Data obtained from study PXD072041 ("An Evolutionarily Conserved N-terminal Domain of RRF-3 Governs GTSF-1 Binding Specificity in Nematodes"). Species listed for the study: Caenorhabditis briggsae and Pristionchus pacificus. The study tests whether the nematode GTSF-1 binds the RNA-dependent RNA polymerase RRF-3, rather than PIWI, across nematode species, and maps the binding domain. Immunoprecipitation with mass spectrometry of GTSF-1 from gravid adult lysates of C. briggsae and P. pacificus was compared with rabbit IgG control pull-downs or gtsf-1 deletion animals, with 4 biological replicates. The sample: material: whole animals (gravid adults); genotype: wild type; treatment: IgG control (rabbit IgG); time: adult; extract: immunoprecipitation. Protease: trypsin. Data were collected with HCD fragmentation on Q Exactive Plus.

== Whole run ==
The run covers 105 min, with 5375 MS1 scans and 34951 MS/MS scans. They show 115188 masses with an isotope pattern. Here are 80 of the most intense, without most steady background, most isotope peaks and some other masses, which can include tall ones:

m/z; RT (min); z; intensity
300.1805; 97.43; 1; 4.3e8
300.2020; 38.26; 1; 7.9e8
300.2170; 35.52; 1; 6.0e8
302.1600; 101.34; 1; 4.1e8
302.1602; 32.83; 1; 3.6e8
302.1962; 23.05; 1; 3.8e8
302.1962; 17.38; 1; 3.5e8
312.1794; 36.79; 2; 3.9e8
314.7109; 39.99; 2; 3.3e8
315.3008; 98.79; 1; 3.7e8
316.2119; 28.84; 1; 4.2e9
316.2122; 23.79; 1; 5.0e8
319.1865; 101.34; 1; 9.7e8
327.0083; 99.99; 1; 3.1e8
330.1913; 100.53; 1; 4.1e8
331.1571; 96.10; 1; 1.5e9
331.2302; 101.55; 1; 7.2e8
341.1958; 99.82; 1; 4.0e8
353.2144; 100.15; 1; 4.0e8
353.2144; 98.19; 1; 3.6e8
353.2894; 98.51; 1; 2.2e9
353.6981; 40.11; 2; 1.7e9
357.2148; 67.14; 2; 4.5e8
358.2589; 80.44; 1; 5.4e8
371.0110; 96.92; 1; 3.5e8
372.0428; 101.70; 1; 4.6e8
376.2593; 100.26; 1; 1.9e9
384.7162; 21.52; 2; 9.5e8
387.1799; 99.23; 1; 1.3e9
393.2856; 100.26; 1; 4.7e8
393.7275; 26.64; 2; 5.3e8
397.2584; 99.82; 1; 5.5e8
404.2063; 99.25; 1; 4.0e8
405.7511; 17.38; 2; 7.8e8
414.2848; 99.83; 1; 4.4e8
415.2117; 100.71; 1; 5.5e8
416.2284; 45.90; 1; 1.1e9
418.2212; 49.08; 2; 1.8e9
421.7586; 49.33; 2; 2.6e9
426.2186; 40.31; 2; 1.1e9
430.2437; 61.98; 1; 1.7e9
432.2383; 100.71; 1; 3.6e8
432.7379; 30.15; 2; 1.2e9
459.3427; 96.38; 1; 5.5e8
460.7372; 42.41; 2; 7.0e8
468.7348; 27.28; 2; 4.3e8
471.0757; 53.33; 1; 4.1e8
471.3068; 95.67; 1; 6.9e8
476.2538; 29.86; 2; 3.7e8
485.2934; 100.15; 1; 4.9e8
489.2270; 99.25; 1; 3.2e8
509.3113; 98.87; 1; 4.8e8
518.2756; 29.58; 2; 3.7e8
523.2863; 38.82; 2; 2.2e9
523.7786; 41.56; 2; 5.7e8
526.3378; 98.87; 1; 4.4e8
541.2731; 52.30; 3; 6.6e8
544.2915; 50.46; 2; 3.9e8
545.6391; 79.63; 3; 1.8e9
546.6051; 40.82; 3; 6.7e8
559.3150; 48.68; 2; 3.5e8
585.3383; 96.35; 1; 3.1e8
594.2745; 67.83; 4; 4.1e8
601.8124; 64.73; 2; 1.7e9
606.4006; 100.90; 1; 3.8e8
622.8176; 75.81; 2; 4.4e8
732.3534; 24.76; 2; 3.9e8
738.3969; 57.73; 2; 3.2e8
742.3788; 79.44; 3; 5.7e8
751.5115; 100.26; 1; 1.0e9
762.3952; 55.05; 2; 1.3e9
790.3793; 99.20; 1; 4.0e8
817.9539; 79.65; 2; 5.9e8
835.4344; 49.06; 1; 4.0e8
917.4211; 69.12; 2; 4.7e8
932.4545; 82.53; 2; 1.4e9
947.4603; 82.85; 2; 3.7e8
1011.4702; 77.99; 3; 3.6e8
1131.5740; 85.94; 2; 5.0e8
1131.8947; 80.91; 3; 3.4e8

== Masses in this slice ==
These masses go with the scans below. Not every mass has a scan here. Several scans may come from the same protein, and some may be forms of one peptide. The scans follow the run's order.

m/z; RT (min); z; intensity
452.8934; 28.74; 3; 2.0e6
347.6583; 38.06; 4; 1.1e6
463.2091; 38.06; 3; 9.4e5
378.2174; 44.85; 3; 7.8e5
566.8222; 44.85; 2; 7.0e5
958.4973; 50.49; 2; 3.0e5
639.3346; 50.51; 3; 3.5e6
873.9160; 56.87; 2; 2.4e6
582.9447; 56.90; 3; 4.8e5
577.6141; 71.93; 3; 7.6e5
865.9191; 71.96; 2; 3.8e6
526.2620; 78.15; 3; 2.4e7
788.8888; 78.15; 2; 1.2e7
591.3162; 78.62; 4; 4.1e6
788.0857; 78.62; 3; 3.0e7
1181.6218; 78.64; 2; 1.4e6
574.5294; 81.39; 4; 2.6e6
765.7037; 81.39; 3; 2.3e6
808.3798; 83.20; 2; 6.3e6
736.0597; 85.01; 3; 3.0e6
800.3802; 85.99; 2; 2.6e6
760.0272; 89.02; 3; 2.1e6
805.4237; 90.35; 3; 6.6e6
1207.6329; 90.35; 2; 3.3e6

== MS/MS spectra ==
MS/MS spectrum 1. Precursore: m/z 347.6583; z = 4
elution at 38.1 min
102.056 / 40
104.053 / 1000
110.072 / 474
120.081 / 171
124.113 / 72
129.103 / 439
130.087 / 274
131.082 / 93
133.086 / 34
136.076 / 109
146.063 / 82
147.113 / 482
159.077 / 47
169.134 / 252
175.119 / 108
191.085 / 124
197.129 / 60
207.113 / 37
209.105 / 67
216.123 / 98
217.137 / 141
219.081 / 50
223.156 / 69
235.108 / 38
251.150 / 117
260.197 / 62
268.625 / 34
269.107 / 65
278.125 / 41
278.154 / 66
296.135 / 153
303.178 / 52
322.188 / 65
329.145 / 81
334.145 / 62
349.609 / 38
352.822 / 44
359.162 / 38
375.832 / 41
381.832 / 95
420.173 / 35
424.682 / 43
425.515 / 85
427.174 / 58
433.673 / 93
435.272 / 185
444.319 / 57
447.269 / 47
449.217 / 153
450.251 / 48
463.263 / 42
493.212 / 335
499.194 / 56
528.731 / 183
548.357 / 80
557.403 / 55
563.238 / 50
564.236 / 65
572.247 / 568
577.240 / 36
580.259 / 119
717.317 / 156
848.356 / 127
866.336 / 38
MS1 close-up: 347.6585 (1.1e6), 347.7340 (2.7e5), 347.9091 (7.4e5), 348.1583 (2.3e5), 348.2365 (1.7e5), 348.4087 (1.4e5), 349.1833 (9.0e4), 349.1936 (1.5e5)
Peptide: LMSAHMHMGNMK
P(correct): 0.99
Alternative assignments: none close
From: Unc-54 (WBGene00117763, A0A2A6B7G8, Pristionchus pacificus)
Fragment matches:
* 104.053 = immonium M
* 572.247 = y10^2
* 147.113 = y1
* 110.072 = immonium H
* 129.103 = y1-18
* 493.212 = y8^2
* 130.087 = y1-17
* 528.731 = y9^2
* 717.317 = y6
* 296.135 = SAH internal
* 449.217 = y4
* 217.137 = a2
* 848.356 = y7
* 191.085 = MS-28 internal
* 580.259 = y5
* 381.832 = y10^3
* 131.082 = SA-28 internal
* 425.515 = y11^3
* 329.145 = y8^3
* 209.105 = AH internal
* 278.154 = y2
* 269.107 = HM internal
* 427.174 = MSAH internal
* 219.081 = MS internal
* 159.077 = SA internal
* 352.822 = y9^3
* 424.682 = y7^2
* 278.125 = SAH-18 internal
* 359.162 = y6^2

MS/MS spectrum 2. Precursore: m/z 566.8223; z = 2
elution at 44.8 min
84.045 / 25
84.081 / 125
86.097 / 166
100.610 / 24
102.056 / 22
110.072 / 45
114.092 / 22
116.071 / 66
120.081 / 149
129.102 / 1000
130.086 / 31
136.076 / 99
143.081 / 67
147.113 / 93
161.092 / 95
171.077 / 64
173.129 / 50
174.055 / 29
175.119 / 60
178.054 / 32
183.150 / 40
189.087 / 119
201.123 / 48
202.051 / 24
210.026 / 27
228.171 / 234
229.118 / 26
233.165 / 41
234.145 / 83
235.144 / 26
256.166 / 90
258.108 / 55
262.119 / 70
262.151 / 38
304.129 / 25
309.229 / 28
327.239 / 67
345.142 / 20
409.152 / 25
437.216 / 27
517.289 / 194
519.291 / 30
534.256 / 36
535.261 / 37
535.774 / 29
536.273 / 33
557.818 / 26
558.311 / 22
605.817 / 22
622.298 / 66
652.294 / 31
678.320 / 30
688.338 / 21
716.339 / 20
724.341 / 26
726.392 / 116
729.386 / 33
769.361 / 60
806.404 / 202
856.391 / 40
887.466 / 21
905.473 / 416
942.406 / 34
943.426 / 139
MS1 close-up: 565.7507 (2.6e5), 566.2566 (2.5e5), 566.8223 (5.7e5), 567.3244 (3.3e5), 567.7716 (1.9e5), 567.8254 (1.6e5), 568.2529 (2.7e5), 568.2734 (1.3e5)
Peptide: VKVGTEWVSK
P(correct): 0.99
Alternative assignments: none close
From: Unc-54 (WBGene00117763, A0A2A6B7G8, Pristionchus pacificus)
Fragment matches:
* 129.102 = y1-18
* 905.473 = y8
* 228.171 = b2
* 806.404 = y7
* 517.289 = y9^2
* 84.081 = immonium K-17
* 147.113 = y1
* 234.145 = y2
* 327.239 = b3
* 130.086 = y1-17
* 519.291 = y4
* 309.229 = b3-18
* 557.818 = precursor-18^2
* 84.045 = immonium E-18
* 558.311 = precursor-17^2
* 102.056 = immonium E
* 887.466 = y8-18

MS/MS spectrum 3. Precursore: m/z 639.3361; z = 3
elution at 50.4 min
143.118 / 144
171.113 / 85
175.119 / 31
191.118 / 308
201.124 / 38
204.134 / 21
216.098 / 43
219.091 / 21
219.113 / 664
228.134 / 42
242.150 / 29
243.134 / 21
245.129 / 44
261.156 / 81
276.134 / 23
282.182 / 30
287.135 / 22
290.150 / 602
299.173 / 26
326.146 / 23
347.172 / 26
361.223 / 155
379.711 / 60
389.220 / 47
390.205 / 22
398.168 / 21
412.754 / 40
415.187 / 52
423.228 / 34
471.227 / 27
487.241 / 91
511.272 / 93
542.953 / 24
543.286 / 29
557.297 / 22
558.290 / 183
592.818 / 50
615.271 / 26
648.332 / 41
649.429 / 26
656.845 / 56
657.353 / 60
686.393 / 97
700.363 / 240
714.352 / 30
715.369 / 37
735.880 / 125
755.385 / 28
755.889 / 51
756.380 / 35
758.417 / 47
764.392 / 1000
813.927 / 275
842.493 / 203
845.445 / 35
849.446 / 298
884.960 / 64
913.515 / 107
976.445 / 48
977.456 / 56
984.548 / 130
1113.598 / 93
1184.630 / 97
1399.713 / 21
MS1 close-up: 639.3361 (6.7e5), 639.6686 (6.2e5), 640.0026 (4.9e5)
Peptide: FAAVGASQAEAAGVKPAEGGK
P(correct): 0.99
Alternative assignments: none close
From: Unc-54 (WBGene00117763, A0A2A6B7G8, Pristionchus pacificus)
Fragment matches:
* 764.392 = y17^2
* 219.113 = b2
* 290.150 = b3
* 191.118 = a2
* 849.446 = y19^2
* 813.927 = y18^2
* 700.363 = y15^2
* 558.290 = y6
* 361.223 = a4
* 143.118 = AV-28 internal
* 984.548 = y11
* 735.880 = y16^2
* 913.515 = y10
* 1184.630 = y13
* 1113.598 = y12
* 171.113 = AV internal
* 261.156 = y3
* 884.960 = y20^2
* 657.353 = y14^2+i
* 656.845 = y14^2
* 755.889 = b17-17^2+i
* 592.818 = y13^2
* 389.220 = b4
* 216.098 = SQ internal
* 228.134 = AVG internal
* 648.332 = y14-17^2
* 714.352 = b8-18
* 543.286 = y18^3+i
* 242.150 = AAV internal
* 755.385 = b17-17^2
* 299.173 = AAVG internal
* 542.953 = y18^3
* 557.297 = y12^2
* 287.135 = ASQ internal
* 1399.713 = y15
* 204.134 = y2

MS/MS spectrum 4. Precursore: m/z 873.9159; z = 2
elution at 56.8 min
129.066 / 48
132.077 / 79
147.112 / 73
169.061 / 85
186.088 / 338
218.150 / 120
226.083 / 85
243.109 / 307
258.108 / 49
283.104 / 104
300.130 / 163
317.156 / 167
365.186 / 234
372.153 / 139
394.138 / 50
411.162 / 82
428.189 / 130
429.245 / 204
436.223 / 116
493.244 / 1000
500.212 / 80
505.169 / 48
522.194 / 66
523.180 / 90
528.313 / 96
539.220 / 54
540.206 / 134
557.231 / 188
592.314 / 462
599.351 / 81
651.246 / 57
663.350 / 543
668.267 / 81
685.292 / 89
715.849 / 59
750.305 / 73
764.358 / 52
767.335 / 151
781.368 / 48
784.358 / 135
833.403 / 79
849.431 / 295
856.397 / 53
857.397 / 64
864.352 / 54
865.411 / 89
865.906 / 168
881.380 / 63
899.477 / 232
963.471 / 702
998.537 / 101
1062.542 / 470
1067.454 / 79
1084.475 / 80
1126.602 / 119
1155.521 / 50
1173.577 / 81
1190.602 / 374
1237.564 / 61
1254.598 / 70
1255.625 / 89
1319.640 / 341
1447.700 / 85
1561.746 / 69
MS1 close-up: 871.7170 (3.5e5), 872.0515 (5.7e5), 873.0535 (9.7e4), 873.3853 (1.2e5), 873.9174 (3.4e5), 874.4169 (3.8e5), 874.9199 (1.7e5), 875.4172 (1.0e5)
Peptide: GQNQEQVNWAVGAM[+15.9949]AK
P(correct): 0.99
Alternative assignments: none close
From: Unc-54 (WBGene00117763, A0A2A6B7G8, Pristionchus pacificus)
Fragment matches:
* 493.244 = y5
* 963.471 = y9
* 663.350 = y7
* 1062.542 = y10
* 592.314 = y6
* 1190.602 = y11
* 1319.640 = y12
* 186.088 = b2
* 243.109 = QN internal
* 849.431 = y8
* 365.186 = y3
* 899.477 = y9-64
* 429.245 = y5-64
* 557.231 = b5
* 865.906 = precursor-17^2+i
* 300.130 = b3
* 767.335 = b7-17
* 372.153 = NQE internal
* 784.358 = b7
* 540.206 = b5-17
* 428.189 = b4
* 218.150 = y2
* 1126.602 = y11-64
* 436.223 = y4
* 283.104 = b3-17
* 998.537 = y10-64
* 528.313 = y6-64
* 865.411 = precursor-17^2
* 685.292 = b6
* 1447.700 = y13
* 169.061 = b2-17
* 411.162 = b4-17
* 599.351 = y7-64
* 668.267 = b6-17
* 1173.577 = y11-17
* 500.212 = QNQE internal
* 1084.475 = b9
* 1067.454 = b9-17
* 147.112 = y1
* 1254.598 = b11
* 1561.746 = y14
* 881.380 = b8-17
* 1237.564 = b11-17
* 539.220 = b5-18
* 1155.521 = b10
* 258.108 = QE internal
* 129.066 = GA internal

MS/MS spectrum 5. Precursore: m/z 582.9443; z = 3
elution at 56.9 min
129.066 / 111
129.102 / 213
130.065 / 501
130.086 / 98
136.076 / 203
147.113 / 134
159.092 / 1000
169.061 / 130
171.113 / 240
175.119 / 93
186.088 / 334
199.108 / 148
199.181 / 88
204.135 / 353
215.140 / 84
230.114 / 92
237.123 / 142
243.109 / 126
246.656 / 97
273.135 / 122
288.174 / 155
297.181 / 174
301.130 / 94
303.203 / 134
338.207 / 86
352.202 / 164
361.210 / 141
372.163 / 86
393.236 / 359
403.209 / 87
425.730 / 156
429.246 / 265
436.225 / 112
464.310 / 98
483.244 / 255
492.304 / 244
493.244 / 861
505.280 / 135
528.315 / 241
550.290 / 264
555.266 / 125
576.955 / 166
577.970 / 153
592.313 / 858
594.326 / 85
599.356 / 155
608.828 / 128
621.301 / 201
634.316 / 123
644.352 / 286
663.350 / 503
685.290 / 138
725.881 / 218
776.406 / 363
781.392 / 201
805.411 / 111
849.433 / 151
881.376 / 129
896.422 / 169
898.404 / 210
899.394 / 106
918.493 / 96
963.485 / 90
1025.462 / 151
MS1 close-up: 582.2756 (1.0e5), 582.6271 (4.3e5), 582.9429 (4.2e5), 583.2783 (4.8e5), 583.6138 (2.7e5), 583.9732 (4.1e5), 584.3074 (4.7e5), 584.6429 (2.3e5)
The same neutral mass as scan 4, in a different charge state and at about the same time. Shared peaks include scan 4's b6, y1, y4, y5, y6, y7, y8 and y9.
Peptide: GQNQEQVNWAVGAM[+15.9949]AK
P(correct): 0.99
Alternative assignments: none close
From: Unc-54 (WBGene00117763, A0A2A6B7G8, Pristionchus pacificus)
Fragment matches:
* 159.092 = immonium W
* 493.244 = y5
* 592.313 = y6
* 663.350 = y7
* 186.088 = b2
* 429.246 = y5-64
* 528.315 = y6-64
* 129.102 = y1-18
* 898.404 = b8
* 599.356 = y7-64
* 849.433 = y8
* 685.290 = b6
* 147.113 = y1
* 169.061 = b2-17
* 881.376 = b8-17
* 436.225 = y4
* 130.086 = y1-17
* 963.485 = y9

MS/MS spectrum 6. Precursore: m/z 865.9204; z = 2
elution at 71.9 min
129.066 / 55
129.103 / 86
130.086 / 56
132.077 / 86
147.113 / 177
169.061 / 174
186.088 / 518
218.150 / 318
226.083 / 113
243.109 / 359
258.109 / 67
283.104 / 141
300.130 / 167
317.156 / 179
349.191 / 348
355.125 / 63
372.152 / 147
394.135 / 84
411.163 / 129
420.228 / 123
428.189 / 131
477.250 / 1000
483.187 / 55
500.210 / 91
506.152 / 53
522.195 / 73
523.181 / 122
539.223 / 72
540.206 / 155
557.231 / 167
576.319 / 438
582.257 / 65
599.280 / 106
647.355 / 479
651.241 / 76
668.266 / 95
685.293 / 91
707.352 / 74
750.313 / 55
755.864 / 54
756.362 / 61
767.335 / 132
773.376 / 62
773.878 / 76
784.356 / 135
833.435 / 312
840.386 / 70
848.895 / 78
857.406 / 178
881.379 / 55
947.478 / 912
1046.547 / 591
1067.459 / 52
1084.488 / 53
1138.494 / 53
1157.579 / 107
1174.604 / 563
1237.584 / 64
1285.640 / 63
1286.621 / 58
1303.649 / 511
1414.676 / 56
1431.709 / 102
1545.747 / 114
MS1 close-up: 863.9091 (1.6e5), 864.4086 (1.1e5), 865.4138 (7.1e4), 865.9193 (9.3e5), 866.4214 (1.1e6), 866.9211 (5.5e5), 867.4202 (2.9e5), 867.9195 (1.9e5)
Compared with scan 5, the neutral mass is about 15.98 Da lighter. Shared peaks include that scan's b2, b6 and y1. Shifted by that mass: scan 5's y5 to 477.250, y6 to 576.319, y7 to 647.355, y8 to 833.435.
Peptide: GQNQEQVNWAVGAMAK
P(correct): 0.99
Alternative assignments: none close
From: Unc-54 (WBGene00117763, A0A2A6B7G8, Pristionchus pacificus)
Fragment matches:
* 477.250 = y5
* 947.478 = y9
* 1046.547 = y10
* 1174.604 = y11
* 186.088 = b2
* 1303.649 = y12
* 647.355 = y7
* 576.319 = y6
* 243.109 = QN internal
* 349.191 = y3
* 218.150 = y2
* 833.435 = y8
* 857.406 = precursor-17^2
* 147.113 = y1
* 169.061 = b2-17
* 300.130 = b3
* 557.231 = b5
* 540.206 = b5-17
* 372.152 = NQE internal
* 283.104 = b3-17
* 784.356 = b7
* 767.335 = b7-17
* 428.189 = b4
* 411.163 = b4-17
* 420.228 = y4
* 1545.747 = y14
* 1157.579 = y11-17
* 1431.709 = y13
* 668.266 = b6-17
* 500.210 = QNQE internal
* 685.293 = b6
* 129.103 = y1-18
* 773.878 = y14^2+i
* 707.352 = y13-18^2
* 539.223 = b5-18
* 258.109 = QE internal
* 1285.640 = y12-18
* 773.376 = y14^2
* 756.362 = a7
* 1286.621 = y12-17
* 1414.676 = y13-17
* 130.086 = y1-17
* 881.379 = b8-17
* 129.066 = GA internal
* 1084.488 = b9
* 1138.494 = b10-17
* 1067.459 = b9-17

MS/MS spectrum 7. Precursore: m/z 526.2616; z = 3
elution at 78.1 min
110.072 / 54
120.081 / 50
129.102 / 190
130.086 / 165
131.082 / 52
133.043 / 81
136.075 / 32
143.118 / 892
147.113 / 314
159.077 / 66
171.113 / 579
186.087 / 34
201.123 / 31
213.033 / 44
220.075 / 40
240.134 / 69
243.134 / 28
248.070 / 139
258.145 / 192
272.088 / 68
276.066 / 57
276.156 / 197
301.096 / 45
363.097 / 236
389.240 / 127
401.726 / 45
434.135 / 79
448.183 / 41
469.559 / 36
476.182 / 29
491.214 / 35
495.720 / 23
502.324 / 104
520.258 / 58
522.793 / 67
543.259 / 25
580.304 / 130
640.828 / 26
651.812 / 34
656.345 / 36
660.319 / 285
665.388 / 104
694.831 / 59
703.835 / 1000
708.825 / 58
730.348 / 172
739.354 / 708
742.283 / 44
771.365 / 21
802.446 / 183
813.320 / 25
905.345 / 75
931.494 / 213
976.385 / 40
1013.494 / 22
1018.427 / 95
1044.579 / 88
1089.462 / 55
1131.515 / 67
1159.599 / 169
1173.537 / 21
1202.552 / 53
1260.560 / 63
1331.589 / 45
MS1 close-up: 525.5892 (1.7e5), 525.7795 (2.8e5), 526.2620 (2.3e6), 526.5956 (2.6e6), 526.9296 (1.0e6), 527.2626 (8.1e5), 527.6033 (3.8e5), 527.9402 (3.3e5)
Peptide: VASC[+57.0215]DIEHYLLEK
P(correct): 0.99
Alternative assignments: none close
From: Unc-54 (WBGene00117763, A0A2A6B7G8, Pristionchus pacificus)
Fragment matches:
* 703.835 = y11^2
* 143.118 = a2
* 739.354 = y12^2
* 171.113 = b2
* 147.113 = y1
* 660.319 = y10^2
* 363.097 = SC[+57.0215]D internal
* 931.494 = y7
* 276.156 = y2
* 258.145 = b3
* 129.102 = y1-18
* 802.446 = y6
* 730.348 = y12-18^2
* 1159.599 = y9
* 130.086 = y1-17
* 248.070 = SC[+57.0215] internal
* 580.304 = y9^2
* 389.240 = y3
* 665.388 = y5
* 502.324 = y4
* 1044.579 = y8
* 133.043 = immonium C(cam)
* 434.135 = ASC[+57.0215]D internal
* 240.134 = b3-18
* 522.793 = y8^2
* 159.077 = AS internal
* 694.831 = y11-18^2
* 520.258 = precursor-18^3
* 276.066 = C[+57.0215]D internal
* 110.072 = immonium H
* 131.082 = AS-28 internal
* 401.726 = y6^2
* 220.075 = SC[+57.0215]-28 internal
* 469.559 = y11^3
* 651.812 = y10-17^2
* 136.075 = immonium Y
* 476.182 = SC[+57.0215]DI internal
* 243.134 = IE internal
* 543.259 = IEHY internal

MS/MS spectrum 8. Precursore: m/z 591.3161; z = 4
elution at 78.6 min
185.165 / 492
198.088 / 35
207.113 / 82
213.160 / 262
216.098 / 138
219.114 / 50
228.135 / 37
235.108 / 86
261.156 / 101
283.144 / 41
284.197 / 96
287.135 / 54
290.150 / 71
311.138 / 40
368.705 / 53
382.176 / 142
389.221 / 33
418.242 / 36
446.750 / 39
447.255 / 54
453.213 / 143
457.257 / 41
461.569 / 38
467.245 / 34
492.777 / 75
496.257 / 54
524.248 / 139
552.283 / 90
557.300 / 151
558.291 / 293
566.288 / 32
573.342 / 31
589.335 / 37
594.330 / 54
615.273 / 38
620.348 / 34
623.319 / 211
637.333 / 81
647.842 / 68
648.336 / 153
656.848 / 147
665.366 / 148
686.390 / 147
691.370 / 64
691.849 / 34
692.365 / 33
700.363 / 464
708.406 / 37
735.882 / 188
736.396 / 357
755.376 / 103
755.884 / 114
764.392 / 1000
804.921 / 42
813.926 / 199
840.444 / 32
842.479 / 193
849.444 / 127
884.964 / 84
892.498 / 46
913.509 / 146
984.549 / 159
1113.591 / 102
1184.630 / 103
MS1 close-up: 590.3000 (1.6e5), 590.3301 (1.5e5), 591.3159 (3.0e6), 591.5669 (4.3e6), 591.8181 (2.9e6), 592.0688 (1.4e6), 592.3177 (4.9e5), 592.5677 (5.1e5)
Compared with scan 3, the neutral mass is about 446.25 Da heavier. The peaks in common include that scan's y13, y14^2, y15^2, y16^2, y17^2, y18^2, y19^2 and y20^2. Moved by the same mass: scan 3's b2 to 665.366 (b6 here), b3 to 736.396 (b7 here).
Peptide: VIAYFAAVGASQAEAAGVKPAEGGK
P(correct): 0.99
Alternative assignments: none close
From: Unc-54 (WBGene00117763, A0A2A6B7G8, Pristionchus pacificus)
Fragment matches:
* 764.392 = y17^2
* 185.165 = a2
* 700.363 = y15^2
* 736.396 = b7
* 558.291 = y6
* 213.160 = b2
* 813.926 = y18^2
* 842.479 = y9
* 735.882 = y16^2
* 984.549 = y11
* 648.336 = y14-17^2
* 557.300 = y12^2
* 665.366 = b6
* 656.848 = y14^2
* 686.390 = y7
* 913.509 = y10
* 453.213 = AYFA internal
* 382.176 = AYF internal
* 216.098 = SQ internal
* 849.444 = y19^2
* 755.884 = y17-17^2
* 1184.630 = y13
* 1113.591 = y12
* 261.156 = y3
* 284.197 = b3
* 235.108 = AY internal
* 884.964 = y20^2
* 207.113 = AY-28 internal
* 492.777 = y11^2
* 290.150 = FAA internal
* 647.842 = y14-18^2
* 287.135 = ASQ internal
* 594.330 = b5
* 219.114 = FA internal
* 892.498 = b9
* 804.921 = y18-18^2
* 457.257 = y10^2
* 283.144 = YF-28 internal
* 311.138 = YF internal
* 708.406 = a7
* 228.135 = AVG internal
* 198.088 = SQ-18 internal
* 467.245 = y15^3
* 691.849 = y15-17^2
* 389.221 = FAAV internal
* 840.444 = y19-18^2

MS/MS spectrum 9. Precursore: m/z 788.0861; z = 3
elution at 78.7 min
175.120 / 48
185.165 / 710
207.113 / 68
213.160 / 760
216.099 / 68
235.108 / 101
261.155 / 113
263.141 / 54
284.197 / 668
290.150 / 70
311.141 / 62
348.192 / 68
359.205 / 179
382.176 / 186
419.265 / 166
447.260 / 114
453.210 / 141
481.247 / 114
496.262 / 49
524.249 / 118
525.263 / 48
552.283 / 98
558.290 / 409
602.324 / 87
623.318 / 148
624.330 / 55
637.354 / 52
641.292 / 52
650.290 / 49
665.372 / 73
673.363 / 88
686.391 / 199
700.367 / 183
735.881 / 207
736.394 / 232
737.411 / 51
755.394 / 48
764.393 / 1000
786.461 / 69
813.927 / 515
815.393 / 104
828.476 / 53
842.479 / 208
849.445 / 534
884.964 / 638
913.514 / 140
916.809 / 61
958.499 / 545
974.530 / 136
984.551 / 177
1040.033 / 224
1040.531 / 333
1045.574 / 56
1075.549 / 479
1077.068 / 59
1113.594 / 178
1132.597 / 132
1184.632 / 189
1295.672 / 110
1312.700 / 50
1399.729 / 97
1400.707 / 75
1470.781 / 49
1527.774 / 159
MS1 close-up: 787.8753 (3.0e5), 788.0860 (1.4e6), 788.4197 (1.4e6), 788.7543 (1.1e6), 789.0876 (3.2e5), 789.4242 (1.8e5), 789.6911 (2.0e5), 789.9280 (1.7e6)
Same neutral mass as scan 8, at another charge and at about the same time. Shared peaks include scan 8's y12, y13, y15^2, y16^2, y17^2, y18^2, y19^2 and y20^2.
Peptide: VIAYFAAVGASQAEAAGVKPAEGGK
P(correct): 0.99
Alternative assignments: none close
From: Unc-54 (WBGene00117763, A0A2A6B7G8, Pristionchus pacificus)
Fragment matches:
* 764.393 = y17^2
* 213.160 = b2
* 185.165 = a2
* 284.197 = b3
* 884.964 = y20^2
* 958.499 = y21^2
* 849.445 = y19^2
* 813.927 = y18^2
* 1075.549 = y23^2
* 558.290 = y6
* 1040.531 = y22^2+i
* 1040.033 = y22^2
* 842.479 = y9
* 735.881 = y16^2
* 686.391 = y7
* 1184.632 = y13
* 382.176 = AYF internal
* 700.367 = y15^2
* 1113.594 = y12
* 984.551 = y11
* 419.265 = a4
* 1527.774 = y17
* 913.514 = y10
* 447.260 = b4
* 261.155 = y3
* 1295.672 = y14-17
* 235.108 = AY internal
* 1399.729 = y15
* 665.372 = b6
* 290.150 = FAA internal
* 207.113 = AY-28 internal
* 348.192 = IAY internal
* 216.099 = SQ internal
* 311.141 = YF internal
* 1312.700 = y14
* 755.394 = y17-18^2

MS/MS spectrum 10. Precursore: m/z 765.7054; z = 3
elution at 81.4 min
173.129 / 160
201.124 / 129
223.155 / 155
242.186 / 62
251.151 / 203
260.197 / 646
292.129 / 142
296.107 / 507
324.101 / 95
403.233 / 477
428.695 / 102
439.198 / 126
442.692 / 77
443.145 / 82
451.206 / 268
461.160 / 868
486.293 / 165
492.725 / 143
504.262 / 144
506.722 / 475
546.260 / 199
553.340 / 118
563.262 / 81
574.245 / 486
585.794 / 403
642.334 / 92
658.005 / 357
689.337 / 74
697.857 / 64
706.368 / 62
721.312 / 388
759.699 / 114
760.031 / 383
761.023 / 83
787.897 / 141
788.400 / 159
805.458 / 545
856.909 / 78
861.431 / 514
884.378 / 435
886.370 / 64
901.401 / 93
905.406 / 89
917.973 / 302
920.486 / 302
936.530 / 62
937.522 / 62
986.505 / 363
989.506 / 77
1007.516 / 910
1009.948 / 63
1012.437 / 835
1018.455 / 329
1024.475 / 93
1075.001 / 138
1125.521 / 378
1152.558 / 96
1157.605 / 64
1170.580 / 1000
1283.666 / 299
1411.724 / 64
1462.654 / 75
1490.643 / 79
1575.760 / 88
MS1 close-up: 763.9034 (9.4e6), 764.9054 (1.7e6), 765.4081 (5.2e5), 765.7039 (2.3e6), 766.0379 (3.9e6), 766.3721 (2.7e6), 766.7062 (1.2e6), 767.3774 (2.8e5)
Peptide: C[+57.0215]YHIFYQIYSDYRPELK
P(correct): 0.99
Alternative assignments: none close
From: Unc-54 (WBGene00117763, A0A2A6B7G8, Pristionchus pacificus)
Fragment matches:
* 1170.580 = y9
* 1007.516 = y8
* 461.160 = b3
* 1012.437 = b7
* 260.197 = y2
* 805.458 = y6
* 861.431 = y13^2
* 296.107 = a2
* 574.245 = b4
* 403.233 = y6^2
* 506.722 = b7^2
* 884.378 = b6
* 585.794 = y9^2
* 721.312 = b5
* 760.031 = precursor-17^3
* 1125.521 = b8
* 986.505 = y15^2
* 658.005 = y15^3
* 1018.455 = b15^2
* 917.973 = y14^2
* 920.486 = y7
* 1283.666 = y10
* 251.151 = HI internal
* 486.293 = y4
* 788.400 = y12^2+i
* 223.155 = HI-28 internal
* 504.262 = y8^2
* 292.129 = YQ internal
* 787.897 = y12^2
* 1075.001 = b16^2
* 439.198 = FYQ internal
* 759.699 = precursor-18^3
* 324.101 = b2
* 642.334 = y10^2
* 905.406 = b13^2
* 563.262 = b8^2
* 1490.643 = b11
* 442.692 = b6^2
* 989.506 = y8-18
* 1462.654 = a11
* 697.857 = y11-17^2
* 1411.724 = y11
* 1009.948 = b15-17^2
* 706.368 = y11^2
* 242.186 = y2-18

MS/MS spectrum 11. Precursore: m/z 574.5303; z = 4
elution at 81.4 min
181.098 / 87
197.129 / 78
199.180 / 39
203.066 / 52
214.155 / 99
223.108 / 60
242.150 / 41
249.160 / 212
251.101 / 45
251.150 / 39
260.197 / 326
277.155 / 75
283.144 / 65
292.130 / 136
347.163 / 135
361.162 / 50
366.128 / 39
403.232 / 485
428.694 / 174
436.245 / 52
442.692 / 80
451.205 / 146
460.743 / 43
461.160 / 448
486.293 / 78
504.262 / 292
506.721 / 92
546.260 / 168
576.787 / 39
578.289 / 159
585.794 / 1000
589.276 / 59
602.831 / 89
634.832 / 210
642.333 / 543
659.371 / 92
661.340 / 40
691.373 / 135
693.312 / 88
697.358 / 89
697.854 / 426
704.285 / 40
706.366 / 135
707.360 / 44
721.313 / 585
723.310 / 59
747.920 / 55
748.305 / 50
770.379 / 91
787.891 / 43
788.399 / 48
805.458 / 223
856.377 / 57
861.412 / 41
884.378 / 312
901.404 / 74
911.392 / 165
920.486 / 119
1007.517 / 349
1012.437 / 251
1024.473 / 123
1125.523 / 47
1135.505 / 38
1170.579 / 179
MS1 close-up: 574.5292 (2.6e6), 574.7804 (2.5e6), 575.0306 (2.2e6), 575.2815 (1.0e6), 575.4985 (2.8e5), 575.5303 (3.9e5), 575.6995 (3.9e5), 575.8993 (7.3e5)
Same neutral mass as scan 10, in a different charge state and at about the same time. Recurring here: scan 10's y7, y8, y8^2, y9, y9^2, y10^2, y11^2 and y12^2.
Peptide: C[+57.0215]YHIFYQIYSDYRPELK
P(correct): 0.99
Alternative assignments: none close
From: Unc-54 (WBGene00117763, A0A2A6B7G8, Pristionchus pacificus)
Fragment matches:
* 585.794 = y9^2
* 721.313 = b5
* 642.333 = y10^2
* 403.232 = y6^2
* 461.160 = b3
* 697.854 = y11-17^2
* 1007.517 = y8
* 260.197 = y2
* 884.378 = b6
* 504.262 = y8^2
* 1012.437 = b7
* 805.458 = y6
* 249.160 = IY-28 internal
* 1170.579 = y9
* 292.130 = YQ internal
* 706.366 = y11^2
* 920.486 = y7
* 214.155 = QI-28 internal
* 506.721 = b7^2
* 697.358 = y11-18^2
* 442.692 = b6^2
* 486.293 = y4
* 277.155 = IY internal
* 223.108 = YS-28 internal
* 856.377 = a6
* 203.066 = SD internal
* 361.162 = b5^2
* 788.399 = y12^2+i
* 1125.523 = b8
* 251.101 = YS internal
* 460.743 = y7^2
* 787.891 = y12^2
* 242.150 = QI internal
* 576.787 = y9-18^2
* 366.128 = YSD internal
* 251.150 = HI internal

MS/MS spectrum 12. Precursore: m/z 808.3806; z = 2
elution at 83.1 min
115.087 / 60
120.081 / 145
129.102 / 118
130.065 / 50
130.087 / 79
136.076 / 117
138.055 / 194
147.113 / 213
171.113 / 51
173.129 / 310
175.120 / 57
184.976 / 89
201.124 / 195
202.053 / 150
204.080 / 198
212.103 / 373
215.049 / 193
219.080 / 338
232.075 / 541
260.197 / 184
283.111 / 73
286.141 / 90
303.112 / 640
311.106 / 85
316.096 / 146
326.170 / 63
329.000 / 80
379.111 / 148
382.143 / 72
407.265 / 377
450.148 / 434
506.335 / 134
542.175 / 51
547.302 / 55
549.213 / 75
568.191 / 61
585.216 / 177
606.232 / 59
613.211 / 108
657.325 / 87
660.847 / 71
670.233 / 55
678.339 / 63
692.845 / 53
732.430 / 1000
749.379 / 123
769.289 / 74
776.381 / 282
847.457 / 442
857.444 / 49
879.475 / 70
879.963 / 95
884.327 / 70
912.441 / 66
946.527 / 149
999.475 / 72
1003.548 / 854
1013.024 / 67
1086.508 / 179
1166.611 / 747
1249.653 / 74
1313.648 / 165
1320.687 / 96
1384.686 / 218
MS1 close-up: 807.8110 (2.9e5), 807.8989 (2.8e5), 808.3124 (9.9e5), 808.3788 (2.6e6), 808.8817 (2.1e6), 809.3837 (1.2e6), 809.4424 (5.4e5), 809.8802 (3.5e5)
Peptide: AC[+57.0215]AM[+15.9949]YGVDPEVFLK
P(correct): 0.99
Alternative assignments: none close
From: Unc-54 (WBGene00117763, A0A2A6B7G8, Pristionchus pacificus)
Fragment matches:
* 732.430 = y6
* 1003.548 = y9
* 1166.611 = y10
* 303.112 = b3
* 232.075 = b2
* 847.457 = y7
* 450.148 = b4
* 407.265 = y3
* 219.080 = AM[+15.9949] internal
* 776.381 = precursor-64^2
* 1384.686 = y12
* 147.113 = y1
* 204.080 = a2
* 260.197 = y2
* 585.216 = a5
* 1313.648 = y11
* 946.527 = y8
* 379.111 = C[+57.0215]AM[+15.9949] internal
* 120.081 = immonium F
* 506.335 = y4
* 129.102 = y1-18
* 136.076 = immonium Y
* 613.211 = b5
* 1320.687 = y12-64
* 657.325 = y11^2
* 311.106 = M[+15.9949]Y internal
* 130.087 = y1-17
* 549.213 = b5-64
* 1249.653 = y11-64
* 283.111 = M[+15.9949]Y-28 internal
* 382.143 = AM[+15.9949]Y internal
* 660.847 = y12-64^2
* 884.327 = b8
* 326.170 = PEV internal
* 606.232 = b6-64
* 670.233 = b6
* 692.845 = y12^2
* 542.175 = C[+57.0215]AM[+15.9949]Y internal

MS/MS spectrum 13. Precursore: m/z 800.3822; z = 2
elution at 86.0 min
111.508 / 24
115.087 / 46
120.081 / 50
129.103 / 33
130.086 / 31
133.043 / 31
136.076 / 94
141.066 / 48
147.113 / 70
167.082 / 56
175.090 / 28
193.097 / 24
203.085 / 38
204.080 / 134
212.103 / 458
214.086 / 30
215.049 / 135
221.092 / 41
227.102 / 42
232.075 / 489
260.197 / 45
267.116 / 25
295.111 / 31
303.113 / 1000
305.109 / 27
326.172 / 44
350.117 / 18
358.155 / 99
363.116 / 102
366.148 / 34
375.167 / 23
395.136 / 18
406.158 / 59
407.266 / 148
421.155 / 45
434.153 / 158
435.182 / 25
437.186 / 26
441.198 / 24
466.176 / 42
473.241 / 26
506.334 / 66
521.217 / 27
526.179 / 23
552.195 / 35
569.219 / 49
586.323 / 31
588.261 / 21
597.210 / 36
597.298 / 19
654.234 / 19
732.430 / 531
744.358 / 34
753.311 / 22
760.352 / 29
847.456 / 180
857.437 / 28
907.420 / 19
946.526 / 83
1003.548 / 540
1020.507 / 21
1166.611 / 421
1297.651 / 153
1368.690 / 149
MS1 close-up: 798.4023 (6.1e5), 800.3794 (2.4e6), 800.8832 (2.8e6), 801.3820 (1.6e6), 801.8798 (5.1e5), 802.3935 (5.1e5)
Compared with scan 12, this peptide measures about 16.00 Da lighter. Recurring here: that scan's y2, y3, y4, y6, y7, y8, y9 and y10. Moved by the same mass: that scan's b4 to 434.153, b6 to 654.234, y11 to 1297.651, y12 to 1368.690.
Peptide: AC[+57.0215]AMYGVDPEVFLK
P(correct): 0.99
Alternative assignments: none close
From: Unc-54 (WBGene00117763, A0A2A6B7G8, Pristionchus pacificus)
Fragment matches:
* 303.113 = b3
* 1003.548 = y9
* 732.430 = y6
* 232.075 = b2
* 1166.611 = y10
* 847.456 = y7
* 434.153 = b4
* 1297.651 = y11
* 1368.690 = y12
* 407.266 = y3
* 204.080 = a2
* 363.116 = C[+57.0215]AM internal
* 136.076 = immonium Y
* 946.526 = y8
* 147.113 = y1
* 506.334 = y4
* 406.158 = a4
* 120.081 = immonium F
* 260.197 = y2
* 326.172 = PEV internal
* 227.102 = PE internal
* 221.092 = YG internal
* 203.085 = AM internal
* 366.148 = AMY internal
* 129.103 = y1-18
* 133.043 = immonium C(cam)
* 130.086 = y1-17
* 586.323 = PEVFL internal
* 295.111 = MY internal
* 175.090 = AM-28 internal
* 473.241 = PEVF internal
* 267.116 = MY-28 internal
* 193.097 = YG-28 internal
* 441.198 = VDPE internal
* 526.179 = C[+57.0215]AMY internal
* 753.311 = b7
* 654.234 = b6

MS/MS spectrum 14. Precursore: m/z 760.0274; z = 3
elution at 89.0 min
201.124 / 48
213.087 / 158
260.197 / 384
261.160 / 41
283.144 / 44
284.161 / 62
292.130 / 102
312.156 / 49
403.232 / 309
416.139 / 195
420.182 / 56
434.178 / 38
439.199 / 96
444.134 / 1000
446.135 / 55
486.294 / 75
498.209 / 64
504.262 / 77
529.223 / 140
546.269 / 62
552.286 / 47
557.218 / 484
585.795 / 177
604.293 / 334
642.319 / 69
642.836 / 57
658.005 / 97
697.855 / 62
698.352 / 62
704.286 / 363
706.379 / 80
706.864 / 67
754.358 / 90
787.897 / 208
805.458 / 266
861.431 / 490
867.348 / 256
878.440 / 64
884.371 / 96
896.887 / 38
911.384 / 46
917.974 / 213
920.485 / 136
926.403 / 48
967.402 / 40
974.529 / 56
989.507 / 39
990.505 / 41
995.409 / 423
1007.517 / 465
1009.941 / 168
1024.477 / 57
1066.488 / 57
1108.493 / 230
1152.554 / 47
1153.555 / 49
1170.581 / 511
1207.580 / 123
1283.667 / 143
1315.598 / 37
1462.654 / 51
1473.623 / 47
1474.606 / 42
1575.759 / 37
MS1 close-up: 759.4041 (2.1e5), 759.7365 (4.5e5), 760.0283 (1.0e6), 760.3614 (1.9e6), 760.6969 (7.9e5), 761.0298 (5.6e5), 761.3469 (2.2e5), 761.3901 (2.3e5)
Relative to scan 11, the neutral mass is about 17.03 Da lighter. Recurring here: that scan's y6, y6^2, y7, y8, y8^2, y9, y9^2 and y12^2. Shifted by that mass, divided by the ion's charge: that scan's b3 to 444.134, b5 to 704.286, b6 to 867.348, b6^2 to 434.178, b7 to 995.409.
Peptide: C[+39.9949]YHIFYQIYSDYRPELK
P(correct): 0.70
Alternative assignments: something unlisted [0.30]
From: Unc-54 (WBGene00117763, A0A2A6B7G8, Pristionchus pacificus), if the peptide is right
Fragment matches:
* 444.134 = b3
* 1170.581 = y9
* 861.431 = y13^2
* 557.218 = b4
* 1007.517 = y8
* 995.409 = b7
* 260.197 = y2
* 704.286 = b5
* 403.232 = y6^2
* 805.458 = y6
* 867.348 = b6
* 1108.493 = b8
* 917.974 = y14^2
* 787.897 = y12^2
* 416.139 = a3
* 585.795 = y9^2
* 1009.941 = b15^2
* 1283.667 = y10
* 529.223 = a4
* 920.485 = y7
* 292.130 = YQ internal
* 658.005 = y15^3
* 439.199 = FYQ internal
* 754.358 = precursor-17^3
* 504.262 = y8^2
* 486.294 = y4
* 498.209 = b7^2
* 698.352 = y11-17^2+i
* 546.269 = YRPE internal
* 697.855 = y11-17^2
* 1066.488 = b16^2
* 1153.555 = y9-17
* 1473.623 = b11
* 552.286 = IFYQ internal
* 990.505 = y8-18+i
* 261.160 = IF internal
* 989.507 = y8-18
* 896.887 = b13^2
* 434.178 = b6^2

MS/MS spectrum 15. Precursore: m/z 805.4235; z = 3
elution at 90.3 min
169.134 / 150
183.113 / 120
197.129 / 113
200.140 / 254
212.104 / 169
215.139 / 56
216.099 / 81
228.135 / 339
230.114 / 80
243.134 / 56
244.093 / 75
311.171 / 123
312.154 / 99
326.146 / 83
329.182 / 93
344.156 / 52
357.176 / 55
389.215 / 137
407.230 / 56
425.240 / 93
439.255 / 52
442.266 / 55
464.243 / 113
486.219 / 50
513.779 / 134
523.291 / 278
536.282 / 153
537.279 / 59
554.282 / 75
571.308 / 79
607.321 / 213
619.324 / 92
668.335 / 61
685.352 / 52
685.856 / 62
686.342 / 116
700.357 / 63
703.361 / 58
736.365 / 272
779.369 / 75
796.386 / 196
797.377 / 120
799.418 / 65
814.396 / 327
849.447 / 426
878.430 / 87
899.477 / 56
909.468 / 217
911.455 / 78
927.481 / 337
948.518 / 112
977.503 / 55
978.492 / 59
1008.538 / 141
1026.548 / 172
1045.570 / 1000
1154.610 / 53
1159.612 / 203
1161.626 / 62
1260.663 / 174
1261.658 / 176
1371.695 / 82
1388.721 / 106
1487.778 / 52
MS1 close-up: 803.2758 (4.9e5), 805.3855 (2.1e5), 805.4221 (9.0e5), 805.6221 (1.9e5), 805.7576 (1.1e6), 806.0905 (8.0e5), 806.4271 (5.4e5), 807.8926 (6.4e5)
Peptide: QVTLEDQIVQTNPVLEAFGNAK
P(correct): 0.99
Alternative assignments: none close
From: Unc-54 (WBGene00117763, A0A2A6B7G8, Pristionchus pacificus)
Fragment matches:
* 1045.570 = y10
* 849.447 = y8
* 228.135 = b2
* 927.481 = b8
* 814.396 = b7
* 523.291 = y10^2
* 736.365 = y7
* 200.140 = a2
* 909.468 = b8-18
* 607.321 = y6
* 1159.612 = y11
* 796.386 = b7-18
* 1261.658 = y12+i
* 1260.663 = y12
* 1026.548 = b9
* 212.104 = NP internal
* 536.282 = y5
* 169.134 = PV-28 internal
* 1008.538 = b9-18
* 389.215 = y4
* 311.171 = b3-18
* 686.342 = b6
* 197.129 = PV internal
* 948.518 = y9
* 1388.721 = y13
* 312.154 = b3-17
* 329.182 = b3
* 425.240 = b4-17
* 326.146 = QTN-18 internal
* 1371.695 = y13-17
* 216.099 = TN internal
* 230.114 = QT internal
* 571.308 = b5
* 244.093 = DQ internal
* 554.282 = b5-17
* 799.418 = precursor-18^3
* 685.856 = y13-18^2
* 978.492 = y18-17^2
* 215.139 = TL internal
* 243.134 = LE internal
* 357.176 = DQI internal
* 442.266 = b4
* 1154.610 = b10
* 344.156 = QTN internal
* 439.255 = PVLE internal
* 1487.778 = y14
* 486.219 = LEDQ internal

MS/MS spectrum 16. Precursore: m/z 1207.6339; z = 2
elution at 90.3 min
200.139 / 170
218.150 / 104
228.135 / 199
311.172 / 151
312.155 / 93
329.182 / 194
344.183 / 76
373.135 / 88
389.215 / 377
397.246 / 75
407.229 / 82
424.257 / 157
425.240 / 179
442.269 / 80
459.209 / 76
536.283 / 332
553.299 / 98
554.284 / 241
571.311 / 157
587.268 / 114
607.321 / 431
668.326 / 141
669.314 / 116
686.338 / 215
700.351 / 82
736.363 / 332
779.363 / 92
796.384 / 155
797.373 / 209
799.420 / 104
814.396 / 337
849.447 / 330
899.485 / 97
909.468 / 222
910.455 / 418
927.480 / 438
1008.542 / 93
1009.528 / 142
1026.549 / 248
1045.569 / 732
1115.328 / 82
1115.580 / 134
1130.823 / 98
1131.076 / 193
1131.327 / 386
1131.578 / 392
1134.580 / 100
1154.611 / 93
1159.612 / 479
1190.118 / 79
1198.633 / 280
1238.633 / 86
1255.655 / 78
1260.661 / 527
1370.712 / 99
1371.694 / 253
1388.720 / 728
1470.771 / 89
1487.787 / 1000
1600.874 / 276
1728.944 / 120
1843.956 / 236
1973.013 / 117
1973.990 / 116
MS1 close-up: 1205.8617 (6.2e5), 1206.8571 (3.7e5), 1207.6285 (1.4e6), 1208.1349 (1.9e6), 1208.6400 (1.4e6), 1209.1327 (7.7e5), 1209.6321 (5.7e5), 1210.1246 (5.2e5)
The same neutral mass as scan 15, at another charge and at about the same time. The peaks in common include scan 15's y6, y7, y8, y10, y11, y12, y13 and y14.
Peptide: QVTLEDQIVQTNPVLEAFGNAK
P(correct): 0.99
Alternative assignments: none close
From: Unc-54 (WBGene00117763, A0A2A6B7G8, Pristionchus pacificus)
Fragment matches:
* 1487.787 = y14
* 1045.569 = y10
* 1388.720 = y13
* 1260.661 = y12
* 1159.612 = y11
* 927.480 = b8
* 607.321 = y6
* 910.455 = b8-17
* 389.215 = y4
* 814.396 = b7
* 736.363 = y7
* 536.283 = y5
* 849.447 = y8
* 1198.633 = precursor-18^2
* 1600.874 = y15
* 1371.694 = y13-17
* 1026.549 = b9
* 554.284 = b5-17
* 1843.956 = y17
* 909.468 = b8-18
* 686.338 = b6
* 797.373 = b7-17
* 228.135 = b2
* 329.182 = b3
* 425.240 = b4-17
* 200.139 = a2
* 571.311 = b5
* 424.257 = b4-18
* 796.384 = b7-18
* 311.172 = b3-18
* 1009.528 = b9-17
* 668.326 = b6-18
* 1728.944 = y16
* 1973.013 = y18
* 669.314 = b6-17
* 218.150 = y2
* 1370.712 = y13-18
* 553.299 = b5-18
* 899.485 = a8
* 1154.611 = b10
* 1008.542 = b9-18
* 312.155 = b3-17
* 1470.771 = y14-17
* 373.135 = EDQ internal
* 1238.633 = b11-17
* 442.269 = b4
* 1255.655 = b11
* 344.183 = TLE internal
* 459.209 = TLED internal

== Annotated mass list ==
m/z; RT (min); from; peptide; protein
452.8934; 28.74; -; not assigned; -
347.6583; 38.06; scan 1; LMSAHMHMGNMK; Unc-54 (A0A2A6B7G8)
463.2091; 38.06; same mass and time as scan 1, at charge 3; LMSAHMHMGNMK; Unc-54 (A0A2A6B7G8)
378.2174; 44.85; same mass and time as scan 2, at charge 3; VKVGTEWVSK; Unc-54 (A0A2A6B7G8)
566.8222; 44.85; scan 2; VKVGTEWVSK; Unc-54 (A0A2A6B7G8)
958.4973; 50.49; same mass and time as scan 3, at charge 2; FAAVGASQAEAAGVKPAEGGK; Unc-54 (A0A2A6B7G8)
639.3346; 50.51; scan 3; FAAVGASQAEAAGVKPAEGGK; Unc-54 (A0A2A6B7G8)
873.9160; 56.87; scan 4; GQNQEQVNWAVGAM[+15.9949]AK; Unc-54 (A0A2A6B7G8)
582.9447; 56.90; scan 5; GQNQEQVNWAVGAM[+15.9949]AK; Unc-54 (A0A2A6B7G8)
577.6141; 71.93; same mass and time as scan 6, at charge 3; GQNQEQVNWAVGAMAK; Unc-54 (A0A2A6B7G8)
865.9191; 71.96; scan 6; GQNQEQVNWAVGAMAK; Unc-54 (A0A2A6B7G8)
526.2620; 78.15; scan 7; VASC[+57.0215]DIEHYLLEK; Unc-54 (A0A2A6B7G8)
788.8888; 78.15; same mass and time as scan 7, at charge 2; VASC[+57.0215]DIEHYLLEK; Unc-54 (A0A2A6B7G8)
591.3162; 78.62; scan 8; VIAYFAAVGASQAEAAGVKPAEGGK; Unc-54 (A0A2A6B7G8)
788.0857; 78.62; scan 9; VIAYFAAVGASQAEAAGVKPAEGGK; Unc-54 (A0A2A6B7G8)
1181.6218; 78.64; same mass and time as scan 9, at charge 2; VIAYFAAVGASQAEAAGVKPAEGGK; Unc-54 (A0A2A6B7G8)
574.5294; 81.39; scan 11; C[+57.0215]YHIFYQIYSDYRPELK; Unc-54 (A0A2A6B7G8)
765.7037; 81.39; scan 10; C[+57.0215]YHIFYQIYSDYRPELK; Unc-54 (A0A2A6B7G8)
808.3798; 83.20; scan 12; AC[+57.0215]AM[+15.9949]YGVDPEVFLK; Unc-54 (A0A2A6B7G8)
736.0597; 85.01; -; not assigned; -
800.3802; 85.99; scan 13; AC[+57.0215]AMYGVDPEVFLK; Unc-54 (A0A2A6B7G8)
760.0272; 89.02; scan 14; C[+39.9949]YHIFYQIYSDYRPELK (uncertain); Unc-54 (A0A2A6B7G8), if the peptide is right
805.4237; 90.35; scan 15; QVTLEDQIVQTNPVLEAFGNAK; Unc-54 (A0A2A6B7G8)
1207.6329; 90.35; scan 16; QVTLEDQIVQTNPVLEAFGNAK; Unc-54 (A0A2A6B7G8)

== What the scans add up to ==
- Scans 1, 2, 3, 4, 5, 6, 7, 8, 9, 10, 11, 12, 13, 15 and 16: 9 peptides of Unc-54 (WBGene00117763, A0A2A6B7G8, Pristionchus pacificus). These scans cover residues 190-236, 260-272, 284-300, 354-365, 386-399 and 406-431 of its 1973 residues. Scan 14 may belong here too.